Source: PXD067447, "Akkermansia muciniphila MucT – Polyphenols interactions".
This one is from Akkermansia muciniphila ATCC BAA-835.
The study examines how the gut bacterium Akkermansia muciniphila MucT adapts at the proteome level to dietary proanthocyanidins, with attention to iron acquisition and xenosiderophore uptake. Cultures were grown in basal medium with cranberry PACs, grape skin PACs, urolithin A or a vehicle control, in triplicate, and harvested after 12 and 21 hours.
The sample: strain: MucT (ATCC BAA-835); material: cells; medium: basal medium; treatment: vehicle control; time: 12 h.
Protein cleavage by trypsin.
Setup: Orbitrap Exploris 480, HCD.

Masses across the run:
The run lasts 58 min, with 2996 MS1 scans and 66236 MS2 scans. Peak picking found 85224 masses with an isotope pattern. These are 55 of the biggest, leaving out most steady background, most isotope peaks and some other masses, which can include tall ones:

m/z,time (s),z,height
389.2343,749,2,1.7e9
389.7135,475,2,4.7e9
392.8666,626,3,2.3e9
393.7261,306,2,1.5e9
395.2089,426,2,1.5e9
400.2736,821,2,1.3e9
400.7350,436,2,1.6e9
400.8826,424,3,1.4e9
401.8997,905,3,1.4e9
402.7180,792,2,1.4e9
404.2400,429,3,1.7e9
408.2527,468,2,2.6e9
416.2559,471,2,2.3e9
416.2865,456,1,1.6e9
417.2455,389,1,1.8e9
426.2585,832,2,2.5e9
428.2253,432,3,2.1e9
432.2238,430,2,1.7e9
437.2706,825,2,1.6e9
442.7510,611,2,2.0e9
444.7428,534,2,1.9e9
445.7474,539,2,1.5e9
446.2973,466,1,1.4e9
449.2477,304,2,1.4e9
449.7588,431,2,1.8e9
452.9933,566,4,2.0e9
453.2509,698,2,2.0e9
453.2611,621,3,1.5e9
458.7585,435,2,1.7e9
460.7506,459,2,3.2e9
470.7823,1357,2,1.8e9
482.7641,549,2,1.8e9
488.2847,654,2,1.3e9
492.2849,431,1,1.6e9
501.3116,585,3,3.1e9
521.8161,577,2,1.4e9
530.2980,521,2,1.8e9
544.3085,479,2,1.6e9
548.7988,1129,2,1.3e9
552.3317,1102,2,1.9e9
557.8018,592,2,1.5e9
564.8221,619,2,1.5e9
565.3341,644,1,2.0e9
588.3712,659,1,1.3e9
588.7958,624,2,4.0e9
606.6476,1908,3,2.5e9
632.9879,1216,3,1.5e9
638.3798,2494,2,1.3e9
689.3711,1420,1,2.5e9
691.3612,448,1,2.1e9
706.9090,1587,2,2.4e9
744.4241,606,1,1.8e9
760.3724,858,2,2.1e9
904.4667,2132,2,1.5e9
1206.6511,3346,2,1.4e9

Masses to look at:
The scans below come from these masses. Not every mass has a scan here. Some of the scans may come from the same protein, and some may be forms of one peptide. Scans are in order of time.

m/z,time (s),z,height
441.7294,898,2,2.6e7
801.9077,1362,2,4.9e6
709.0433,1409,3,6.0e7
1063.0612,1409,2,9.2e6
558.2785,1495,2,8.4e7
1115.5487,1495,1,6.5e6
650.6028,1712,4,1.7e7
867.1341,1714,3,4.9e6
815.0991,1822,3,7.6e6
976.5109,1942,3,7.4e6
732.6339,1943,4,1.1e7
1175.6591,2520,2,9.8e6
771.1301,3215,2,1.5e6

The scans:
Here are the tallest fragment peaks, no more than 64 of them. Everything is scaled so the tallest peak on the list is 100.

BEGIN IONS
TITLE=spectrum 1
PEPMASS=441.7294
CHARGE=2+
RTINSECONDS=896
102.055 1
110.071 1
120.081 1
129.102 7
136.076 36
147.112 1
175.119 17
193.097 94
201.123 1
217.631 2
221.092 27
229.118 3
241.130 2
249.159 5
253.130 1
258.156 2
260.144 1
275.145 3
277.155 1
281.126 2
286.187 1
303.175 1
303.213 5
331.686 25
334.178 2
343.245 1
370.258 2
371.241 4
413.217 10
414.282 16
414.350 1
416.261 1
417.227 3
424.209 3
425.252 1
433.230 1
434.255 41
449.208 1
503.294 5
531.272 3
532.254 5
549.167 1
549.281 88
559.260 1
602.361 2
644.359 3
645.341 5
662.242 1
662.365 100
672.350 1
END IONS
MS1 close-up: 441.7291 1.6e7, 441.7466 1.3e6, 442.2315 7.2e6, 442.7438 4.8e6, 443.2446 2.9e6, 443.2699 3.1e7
Fragment matches: 175.119 -> y1 +R; 303.213 -> y2 +K; 434.255 -> y3 +M; 549.281 -> y4 +D; 275.145 -> y4++; 662.365 -> y5 +L; 331.686 -> y5++; 413.217 -> y6++ +Y; 221.092 -> b2 +GY; 334.178 -> b3 +L; 286.187 -> y2-NH3; 417.227 -> y3-NH3; 531.272 -> y4-H2O; 532.254 -> y4-NH3; 644.359 -> y5-H2O; 645.341 -> y5-NH3; 193.097 -> a2; 201.123 -> internal LD-CO; 229.118 -> internal LD; 249.159 -> internal YL-CO; 260.144 -> internal MK; 277.155 -> internal YL; 136.076 -> immonium Y
Peptide: GYLDMKR
Reliability: confident, 99%

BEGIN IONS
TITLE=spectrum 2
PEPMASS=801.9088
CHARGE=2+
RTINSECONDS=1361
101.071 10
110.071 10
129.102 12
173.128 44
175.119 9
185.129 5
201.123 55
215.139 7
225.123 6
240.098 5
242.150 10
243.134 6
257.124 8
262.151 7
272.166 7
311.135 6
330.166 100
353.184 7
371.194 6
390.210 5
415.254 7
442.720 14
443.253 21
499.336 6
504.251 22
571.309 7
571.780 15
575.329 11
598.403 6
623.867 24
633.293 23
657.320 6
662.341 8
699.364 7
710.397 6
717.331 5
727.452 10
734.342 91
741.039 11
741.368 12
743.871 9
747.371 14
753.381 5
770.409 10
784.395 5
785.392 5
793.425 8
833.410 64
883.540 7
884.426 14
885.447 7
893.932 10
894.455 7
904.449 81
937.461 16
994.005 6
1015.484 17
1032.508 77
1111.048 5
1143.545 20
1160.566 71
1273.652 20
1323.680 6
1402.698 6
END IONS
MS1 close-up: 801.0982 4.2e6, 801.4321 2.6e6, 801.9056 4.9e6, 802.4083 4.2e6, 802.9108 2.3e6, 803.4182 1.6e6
Fragment matches: 175.119 -> y1 +R; 262.151 -> y2 +S; 390.210 -> y3 +Q; 504.251 -> y4 +N; 633.293 -> y5 +E; 734.342 -> y6 +T; 833.410 -> y7 +V; 904.449 -> y8 +A; 1032.508 -> y9 +Q; 1160.566 -> y10 +Q; 1273.652 -> y11 +I; 1402.698 -> y12 +E; 201.123 -> b2 +SL; 330.166 -> b3 +E; 443.253 -> b4 +I; 571.309 -> b5 +Q; 699.364 -> b6 +Q; 770.409 -> b7 +A; 1015.484 -> y9-NH3; 1143.545 -> y10-NH3; 571.780 -> y10-H2O++; 753.381 -> b7-NH3; 173.128 -> a2; 415.254 -> a4; 215.139 -> internal LE-CO; 225.123 -> internal LE-H2O; 242.150 -> internal IQ; 243.134 -> internal LE; 257.124 -> internal QQ; 353.184 -> internal EIQ-H2O; 371.194 -> internal EIQ; 101.071 -> immonium Q
Peptide: SLEIQQAVTENQSR
Reliability: confident, 99%

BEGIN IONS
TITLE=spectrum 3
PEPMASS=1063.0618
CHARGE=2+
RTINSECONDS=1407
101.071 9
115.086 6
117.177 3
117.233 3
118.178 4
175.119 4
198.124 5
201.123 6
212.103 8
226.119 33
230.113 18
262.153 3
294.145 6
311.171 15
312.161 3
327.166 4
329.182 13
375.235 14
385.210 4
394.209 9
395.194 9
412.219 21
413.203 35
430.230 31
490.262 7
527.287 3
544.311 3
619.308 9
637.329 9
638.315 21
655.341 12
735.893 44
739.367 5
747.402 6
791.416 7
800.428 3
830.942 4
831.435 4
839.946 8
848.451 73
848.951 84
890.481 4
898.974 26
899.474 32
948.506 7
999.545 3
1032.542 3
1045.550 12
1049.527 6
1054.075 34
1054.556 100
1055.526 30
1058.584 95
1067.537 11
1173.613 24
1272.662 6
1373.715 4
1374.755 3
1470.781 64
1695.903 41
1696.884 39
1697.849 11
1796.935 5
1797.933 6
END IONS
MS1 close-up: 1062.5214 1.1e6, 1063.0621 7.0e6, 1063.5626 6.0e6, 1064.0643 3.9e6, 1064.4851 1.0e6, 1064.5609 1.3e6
Fragment matches: 175.119 -> y1 +R; 262.153 -> y2 +S; 375.235 -> y3 +I; 490.262 -> y4 +D; 619.308 -> y5 +E; 747.402 -> y6 +K; 848.451 -> y7 +T; 1058.584 -> y9 +PL; 1173.613 -> y10 +D; 1373.715 -> y12 +TV; 1470.781 -> y13 +P; 735.893 -> y13++; 1695.903 -> y15 +PQ; 1796.935 -> y16 +T; 898.974 -> y16++; 948.506 -> y17++ +V; 230.113 -> b2 +QT; 329.182 -> b3 +V; 430.230 -> b4 +T; 527.287 -> b5 +P; 655.341 -> b6 +Q; 1067.537 -> b10; 791.416 -> y14-NH3++; 212.103 -> b2-H2O; 311.171 -> b3-H2O; 412.219 -> b4-H2O; 413.203 -> b4-NH3; 637.329 -> b6-H2O; 638.315 -> b6-NH3; 1049.527 -> b10-H2O; 101.071 -> a1; 1054.556 -> precursor-NH3++; 198.124 -> internal PQ-CO; 201.123 -> internal TV; 226.119 -> internal PQ; 327.166 -> internal TPQ; 899.474 -> y16++ 13C; 1797.933 -> y16 13C
Peptide: QTVTPQPTVDPLTKEDISR
Reliability: confident, 99%

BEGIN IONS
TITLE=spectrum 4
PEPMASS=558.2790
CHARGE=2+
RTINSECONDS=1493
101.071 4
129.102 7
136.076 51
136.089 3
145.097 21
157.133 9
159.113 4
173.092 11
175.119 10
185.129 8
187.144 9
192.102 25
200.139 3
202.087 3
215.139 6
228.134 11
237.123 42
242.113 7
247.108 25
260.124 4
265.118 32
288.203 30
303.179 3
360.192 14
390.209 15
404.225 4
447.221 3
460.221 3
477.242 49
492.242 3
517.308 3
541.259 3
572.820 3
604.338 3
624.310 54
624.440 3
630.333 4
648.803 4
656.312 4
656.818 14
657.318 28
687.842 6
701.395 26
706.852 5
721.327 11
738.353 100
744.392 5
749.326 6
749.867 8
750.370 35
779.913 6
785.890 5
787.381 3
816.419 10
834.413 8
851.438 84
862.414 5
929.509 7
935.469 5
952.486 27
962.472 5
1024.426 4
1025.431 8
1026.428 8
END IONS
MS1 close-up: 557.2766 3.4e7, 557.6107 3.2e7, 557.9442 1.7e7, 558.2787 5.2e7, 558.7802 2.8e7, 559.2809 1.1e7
Fragment matches: 175.119 -> y1 +R; 303.179 -> y3 +GA; 390.209 -> y4 +S; 477.242 -> y5 +S; 624.310 -> y6 +F; 738.353 -> y7 +N; 851.438 -> y8 +L; 952.486 -> y9 +T; 265.118 -> b2 +YT; 492.242 -> b4 +LN; 721.327 -> y7-NH3; 834.413 -> y8-NH3; 247.108 -> b2-H2O; 360.192 -> b3-H2O; 237.123 -> a2; 187.144 -> internal TL-CO; 200.139 -> internal LN-CO; 215.139 -> internal TL; 228.134 -> internal LN; 136.076 -> immonium Y
Peptide: YTLNFSSGAR
Reliability: confident, 99%
Likely also present: IAIDDSKIDPSLGATR/3 at m/z 557.97, with 185.129 -> b2; 404.225 -> y4; 517.308 -> y5; 604.338 -> y6; 701.395 -> y7; 816.419 -> y8; 929.509 -> y9

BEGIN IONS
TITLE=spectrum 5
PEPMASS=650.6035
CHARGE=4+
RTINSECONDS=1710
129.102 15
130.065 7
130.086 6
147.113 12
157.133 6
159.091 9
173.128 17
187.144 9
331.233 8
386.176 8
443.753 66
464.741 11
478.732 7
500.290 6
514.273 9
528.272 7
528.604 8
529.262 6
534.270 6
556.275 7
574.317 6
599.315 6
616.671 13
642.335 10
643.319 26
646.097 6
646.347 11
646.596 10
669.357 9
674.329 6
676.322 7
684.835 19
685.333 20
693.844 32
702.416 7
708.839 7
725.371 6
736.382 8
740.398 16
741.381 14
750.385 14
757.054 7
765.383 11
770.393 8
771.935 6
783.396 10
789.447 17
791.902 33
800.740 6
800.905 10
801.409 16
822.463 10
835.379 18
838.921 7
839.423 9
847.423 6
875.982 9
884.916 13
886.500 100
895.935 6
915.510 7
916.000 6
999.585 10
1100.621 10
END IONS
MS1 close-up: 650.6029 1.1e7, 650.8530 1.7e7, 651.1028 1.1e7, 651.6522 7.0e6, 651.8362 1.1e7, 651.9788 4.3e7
Fragment matches: 147.113 -> y1 +K; 331.233 -> y3 +LA; 574.317 -> y5 +QD; 702.416 -> y6 +K; 789.447 -> y7 +S; 886.500 -> y8 +P; 443.753 -> y8++; 999.585 -> y9 +L; 500.290 -> y9++; 1100.621 -> y10 +T; 771.935 -> y14++; 822.463 -> y15++ +T; 915.510 -> y16++ +W; 386.176 -> b3 +RND; 514.273 -> b4 +K; 642.335 -> b5 +Q; 770.393 -> b6 +Q; 478.732 -> b7++ +W; 529.262 -> b8++ +T; 643.319 -> b10++ +LD; 693.844 -> b11++ +T; 750.385 -> b12++ +L; 800.905 -> b13++ +T; 534.270 -> b13+++; 757.054 -> b19+++; 129.102 -> y1-H2O; 130.086 -> y1-NH3; 684.835 -> b11-H2O++; 685.333 -> b11-NH3++; 741.381 -> b12-H2O++; 791.902 -> b13-H2O++; 646.097 -> precursor-H2O++++; 646.347 -> precursor-NH3++++; 556.275 -> internal PSKQD; 669.357 -> internal PSKQDL; 159.091 -> immonium W; 646.596 -> precursor-NH3++++ 13C; 801.409 -> b13++ 13C
Peptide: RNDKQQWTLDTLTLPSKQDLAK
Reliability: confident, 99%

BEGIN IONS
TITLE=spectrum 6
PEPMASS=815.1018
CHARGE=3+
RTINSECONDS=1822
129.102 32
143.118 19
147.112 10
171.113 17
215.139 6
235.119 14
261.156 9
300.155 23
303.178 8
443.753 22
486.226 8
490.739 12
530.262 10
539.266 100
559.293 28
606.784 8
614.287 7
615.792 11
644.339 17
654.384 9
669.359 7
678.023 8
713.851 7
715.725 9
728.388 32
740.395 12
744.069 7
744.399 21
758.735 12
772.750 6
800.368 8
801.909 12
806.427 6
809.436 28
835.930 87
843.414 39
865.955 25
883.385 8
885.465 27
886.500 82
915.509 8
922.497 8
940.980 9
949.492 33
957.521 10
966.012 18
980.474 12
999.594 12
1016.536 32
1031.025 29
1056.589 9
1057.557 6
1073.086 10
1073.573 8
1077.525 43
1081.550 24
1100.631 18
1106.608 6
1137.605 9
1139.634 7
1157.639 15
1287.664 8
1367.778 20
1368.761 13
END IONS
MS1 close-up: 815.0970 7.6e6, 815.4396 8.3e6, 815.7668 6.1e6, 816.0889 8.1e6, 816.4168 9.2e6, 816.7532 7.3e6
Against scan 5, this peptide measures about 156.10 Da lighter. Shared peaks include scan 5's y1, y8, y8++, y9, y10 and y16++. Moved by the same mass, divided by the ion's charge: scan 5's b5 to 486.226 (b4 here), b6 to 614.287 (b5 here), b11++ to 615.792 (b10++ here).
Fragment matches: 147.112 -> y1 +K; 886.500 -> y8; 443.753 -> y8++; 999.594 -> y9 +L; 1100.631 -> y10 +T; 915.509 -> y16++; 486.226 -> b4; 614.287 -> b5 +Q; 800.368 -> b6 +W; 615.792 -> b10++; 129.102 -> y1-H2O; 606.784 -> b10-H2O++; 713.851 -> b12-H2O++
Peptide: NDKQQWTLDTLTLPSKQDLAK
Reliability: fairly confident, 90%

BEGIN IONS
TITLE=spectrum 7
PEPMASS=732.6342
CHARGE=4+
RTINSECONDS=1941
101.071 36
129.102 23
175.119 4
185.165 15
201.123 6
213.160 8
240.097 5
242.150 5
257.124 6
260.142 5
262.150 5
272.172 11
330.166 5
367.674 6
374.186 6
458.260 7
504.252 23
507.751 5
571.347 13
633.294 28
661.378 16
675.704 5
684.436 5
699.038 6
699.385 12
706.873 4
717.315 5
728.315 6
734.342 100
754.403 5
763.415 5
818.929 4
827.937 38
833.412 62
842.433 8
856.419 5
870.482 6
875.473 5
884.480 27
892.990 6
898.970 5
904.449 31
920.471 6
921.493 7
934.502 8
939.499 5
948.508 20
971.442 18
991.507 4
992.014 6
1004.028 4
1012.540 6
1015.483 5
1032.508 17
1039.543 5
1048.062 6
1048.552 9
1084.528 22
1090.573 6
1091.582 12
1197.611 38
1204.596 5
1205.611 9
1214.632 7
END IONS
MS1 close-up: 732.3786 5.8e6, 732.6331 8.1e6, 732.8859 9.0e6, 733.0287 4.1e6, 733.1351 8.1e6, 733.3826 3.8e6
Compared with scan 2, the neutral mass is about 1324.70 Da heavier. Recurring here: that scan's y1, y2, y4, y5, y6, y7, y8 and y9.
Fragment matches: 175.119 -> y1 +R; 262.150 -> y2 +S; 504.252 -> y4 +NQ; 633.294 -> y5 +E; 734.342 -> y6 +T; 367.674 -> y6++; 833.412 -> y7 +V; 904.449 -> y8 +A; 1032.508 -> y9 +Q; 213.160 -> b2 +VI; 856.419 -> b7; 971.442 -> b8 +D; 1084.528 -> b9 +I; 1197.611 -> b10 +L; 706.873 -> b12++ +KS; 763.415 -> b13++ +L; 827.937 -> b14++ +E; 884.480 -> b15++ +I; 948.508 -> b16++ +Q; 1012.540 -> b17++ +Q; 1048.062 -> b18++ +A; 699.038 -> b18+++; 717.315 -> y6-NH3; 1015.483 -> y9-NH3; 507.751 -> y9-H2O++; 754.403 -> b13-H2O++; 818.929 -> b14-H2O++; 875.473 -> b15-H2O++; 939.499 -> b16-H2O++; 1004.028 -> b17-NH3++; 1039.543 -> b18-NH3++; 185.165 -> a2; 201.123 -> internal SL; 242.150 -> internal IQ; 257.124 -> internal QQ; 330.166 -> internal SLE; 458.260 -> internal KSLE; 101.071 -> immonium Q
Peptide: VIQDRDEDILKSLEIQQAVTENQSR
Reliability: confident, 99%

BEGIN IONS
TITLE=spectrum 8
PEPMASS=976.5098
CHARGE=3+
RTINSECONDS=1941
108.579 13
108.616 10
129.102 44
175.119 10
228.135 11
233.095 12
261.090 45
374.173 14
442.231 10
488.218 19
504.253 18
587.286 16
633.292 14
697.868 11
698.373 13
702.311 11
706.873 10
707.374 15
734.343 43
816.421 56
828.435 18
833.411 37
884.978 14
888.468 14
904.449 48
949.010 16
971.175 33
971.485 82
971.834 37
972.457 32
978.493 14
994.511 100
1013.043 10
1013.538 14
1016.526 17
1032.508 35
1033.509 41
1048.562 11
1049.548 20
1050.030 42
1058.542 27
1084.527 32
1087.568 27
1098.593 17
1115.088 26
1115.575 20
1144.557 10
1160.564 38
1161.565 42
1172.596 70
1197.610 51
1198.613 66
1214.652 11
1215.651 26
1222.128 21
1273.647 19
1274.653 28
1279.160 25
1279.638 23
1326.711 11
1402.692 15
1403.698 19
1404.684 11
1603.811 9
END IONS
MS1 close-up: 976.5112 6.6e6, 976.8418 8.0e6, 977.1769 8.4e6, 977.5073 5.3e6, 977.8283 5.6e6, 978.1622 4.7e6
Same neutral mass as scan 7, in a different charge state and at about the same time. Recurring here: that scan's b12++, y1, y4, y5, y6, y7, y8 and y9.
Fragment matches: 175.119 -> y1 +R; 504.253 -> y4 +NQS; 633.292 -> y5 +E; 734.343 -> y6 +T; 833.411 -> y7 +V; 904.449 -> y8 +A; 1032.508 -> y9 +Q; 1160.564 -> y10 +Q; 1273.647 -> y11 +I; 1402.692 -> y12 +E; 1084.527 -> b9; 1197.610 -> b10 +L; 706.873 -> b12++ +KS; 697.868 -> b12-H2O++; 698.373 -> b12-H2O++ 13C; 707.374 -> b12++ 13C; 1033.509 -> y9 13C; 1161.565 -> y10 13C; 1198.613 -> b10 13C; 1274.653 -> y11 13C; 1403.698 -> y12 13C
Peptide: VIQDRDEDILKSLEIQQAVTENQSR
Reliability: confident, 99%

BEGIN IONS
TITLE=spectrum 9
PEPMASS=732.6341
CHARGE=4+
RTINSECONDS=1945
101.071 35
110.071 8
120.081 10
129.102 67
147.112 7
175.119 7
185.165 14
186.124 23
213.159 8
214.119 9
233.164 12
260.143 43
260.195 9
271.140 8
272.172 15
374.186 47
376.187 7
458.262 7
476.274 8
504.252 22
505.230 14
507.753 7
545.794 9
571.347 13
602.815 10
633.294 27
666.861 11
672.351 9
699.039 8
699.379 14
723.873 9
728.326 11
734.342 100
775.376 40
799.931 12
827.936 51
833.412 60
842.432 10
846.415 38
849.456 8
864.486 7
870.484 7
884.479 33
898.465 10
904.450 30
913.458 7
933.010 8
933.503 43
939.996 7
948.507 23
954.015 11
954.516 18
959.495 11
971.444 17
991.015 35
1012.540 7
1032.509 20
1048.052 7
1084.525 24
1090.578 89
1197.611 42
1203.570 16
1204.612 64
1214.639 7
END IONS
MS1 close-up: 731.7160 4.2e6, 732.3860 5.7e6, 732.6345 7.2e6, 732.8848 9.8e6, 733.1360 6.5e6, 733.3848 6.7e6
Same neutral mass as scan 8, at another charge and at about the same time. Recurring here: that scan's b10, y1, y4, y5, y6, y7, y8 and y9.
Fragment matches: 175.119 -> y1 +R; 504.252 -> y4 +NQS; 633.294 -> y5 +E; 734.342 -> y6 +T; 833.412 -> y7 +V; 904.450 -> y8 +A; 1032.509 -> y9 +Q; 213.159 -> b2 +VI; 971.444 -> b8; 1084.525 -> b9 +I; 1197.611 -> b10 +L; 827.936 -> b14++; 884.479 -> b15++ +I; 948.507 -> b16++ +Q; 1012.540 -> b17++ +Q; 1048.052 -> b18++ +A; 699.039 -> b18+++; 507.753 -> y9-H2O++; 939.996 -> b16-NH3++; 185.165 -> a2; 458.262 -> internal KSLE; 101.071 -> immonium Q; 699.379 -> b18+++ 13C
Peptide: VIQDRDEDILKSLEIQQAVTENQSR
Reliability: confident, 99%

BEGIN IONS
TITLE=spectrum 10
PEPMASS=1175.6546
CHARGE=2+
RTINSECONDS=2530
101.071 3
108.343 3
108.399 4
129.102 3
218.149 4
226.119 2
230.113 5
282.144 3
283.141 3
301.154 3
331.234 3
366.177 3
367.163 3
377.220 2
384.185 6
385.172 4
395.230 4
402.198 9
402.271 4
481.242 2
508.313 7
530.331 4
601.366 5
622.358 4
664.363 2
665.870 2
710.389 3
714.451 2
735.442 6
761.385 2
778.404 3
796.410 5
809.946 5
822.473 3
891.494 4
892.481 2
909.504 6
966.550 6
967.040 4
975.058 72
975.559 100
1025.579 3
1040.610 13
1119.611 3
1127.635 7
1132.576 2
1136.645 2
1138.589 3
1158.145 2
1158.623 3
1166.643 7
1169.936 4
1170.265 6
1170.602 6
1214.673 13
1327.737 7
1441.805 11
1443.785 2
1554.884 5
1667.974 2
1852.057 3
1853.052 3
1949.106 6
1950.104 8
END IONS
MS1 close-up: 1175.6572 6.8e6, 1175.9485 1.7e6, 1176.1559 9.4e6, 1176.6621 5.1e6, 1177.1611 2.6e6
Fragment matches: 218.149 -> y2 +AK; 331.234 -> y3 +I; 402.271 -> y4 +A; 530.331 -> y5 +Q; 601.366 -> y6 +A; 714.451 -> y7 +L; 1040.610 -> y10 +PQT; 1127.635 -> y11 +S; 1214.673 -> y12 +S; 1441.805 -> y14 +NL; 1554.884 -> y15 +I; 1667.974 -> y16 +L; 1852.057 -> y18 +PS; 1949.106 -> y19 +P; 975.058 -> y19++; 1025.579 -> y20++ +T; 230.113 -> b2 +QT; 301.154 -> b3 +A; 402.198 -> b4 +T; 909.504 -> b9; 129.102 -> y1-H2O; 966.550 -> y19-NH3++; 283.141 -> b3-H2O; 384.185 -> b4-H2O; 385.172 -> b4-NH3; 481.242 -> b5-H2O; 778.404 -> b8-H2O; 891.494 -> b9-H2O; 892.481 -> b9-NH3; 1119.611 -> b11-NH3; 101.071 -> a1; 1166.643 -> precursor-H2O++; 226.119 -> internal PQ; 282.144 -> internal PPS; 395.230 -> internal PPSL; 508.313 -> internal PPSLI; 622.358 -> internal PPSLIN; 975.559 -> y19++ 13C; 1853.052 -> y18 13C; 1950.104 -> y19 13C
Peptide: QTATPPSLINLSSPQTLAQAIAK
Reliability: confident, 99%

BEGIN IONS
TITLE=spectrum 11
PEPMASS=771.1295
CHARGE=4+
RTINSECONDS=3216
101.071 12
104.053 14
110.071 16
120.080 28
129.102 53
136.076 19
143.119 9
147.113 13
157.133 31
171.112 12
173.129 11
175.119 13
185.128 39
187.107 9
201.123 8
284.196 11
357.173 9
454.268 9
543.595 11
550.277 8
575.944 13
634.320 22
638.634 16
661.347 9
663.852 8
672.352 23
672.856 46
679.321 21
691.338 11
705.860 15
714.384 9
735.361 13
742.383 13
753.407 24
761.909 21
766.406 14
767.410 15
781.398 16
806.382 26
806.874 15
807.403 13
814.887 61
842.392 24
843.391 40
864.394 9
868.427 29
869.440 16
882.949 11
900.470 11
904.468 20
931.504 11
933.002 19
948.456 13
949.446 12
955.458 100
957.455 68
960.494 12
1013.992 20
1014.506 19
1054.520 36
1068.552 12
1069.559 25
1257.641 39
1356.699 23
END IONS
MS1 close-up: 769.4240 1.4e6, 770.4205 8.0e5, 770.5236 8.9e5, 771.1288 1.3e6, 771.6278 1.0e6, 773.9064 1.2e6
Fragment matches: 147.113 -> y1 +K; 634.320 -> y6; 781.398 -> y7 +F; 868.427 -> y8 +S; 955.458 -> y9 +S; 1054.520 -> y10 +V; 842.392 -> y24+++; 357.173 -> b3 +QDL; 814.887 -> b15++; 543.595 -> b15+++; 575.944 -> b16+++ +P; 957.455 -> b18++ +MG; 638.634 -> b18+++; 1013.992 -> b19++ +I; 129.102 -> y1-H2O; 201.123 -> y2-NH3; 691.338 -> b13-H2O++; 806.382 -> b15-NH3++; 948.456 -> b18-H2O++; 101.071 -> a1; 143.119 -> internal VA-CO; 157.133 -> internal LA-CO; 171.112 -> internal VA; 185.128 -> internal LA; 187.107 -> internal VS; 104.053 -> immonium M; 120.080 -> immonium F
Peptide: QDLAKDKVAPMAMNDPMGIVSSFMDAVAK at M+1
Reliability: fairly confident, 90%

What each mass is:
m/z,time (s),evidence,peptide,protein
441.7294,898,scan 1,GYLDMKR,OmpA/MotB domain protein (B2UPY4)
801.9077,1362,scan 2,SLEIQQAVTENQSR,OmpA/MotB domain protein (B2UPY4)
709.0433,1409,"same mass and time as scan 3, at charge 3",QTVTPQPTVDPLTKEDISR,OmpA/MotB domain protein (B2UPY4)
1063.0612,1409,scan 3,QTVTPQPTVDPLTKEDISR,OmpA/MotB domain protein (B2UPY4)
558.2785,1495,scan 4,YTLNFSSGAR,OmpA/MotB domain protein (B2UPY4)
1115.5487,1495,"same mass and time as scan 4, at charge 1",YTLNFSSGAR,OmpA/MotB domain protein (B2UPY4)
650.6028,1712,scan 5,RNDKQQWTLDTLTLPSKQDLAK,OmpA/MotB domain protein (B2UPY4)
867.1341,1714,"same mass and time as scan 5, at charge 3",RNDKQQWTLDTLTLPSKQDLAK,OmpA/MotB domain protein (B2UPY4)
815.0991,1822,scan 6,NDKQQWTLDTLTLPSKQDLAK,OmpA/MotB domain protein (B2UPY4)
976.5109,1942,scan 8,VIQDRDEDILKSLEIQQAVTENQSR,OmpA/MotB domain protein (B2UPY4)
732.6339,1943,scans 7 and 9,VIQDRDEDILKSLEIQQAVTENQSR,OmpA/MotB domain protein (B2UPY4)
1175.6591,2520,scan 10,QTATPPSLINLSSPQTLAQAIAK,OmpA/MotB domain protein (B2UPY4)
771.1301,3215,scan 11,QDLAKDKVAPMAMNDPMGIVSSFMDAVAK at M+1,OmpA/MotB domain protein (B2UPY4)

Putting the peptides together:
- Scans 1, 2, 3, 4, 5, 6, 7, 8, 9, 10 and 11: 9 peptides of OmpA/MotB domain protein (Amuc_0682, B2UPY4). These scans cover residues 49-115 and 149-210 of its 439 residues.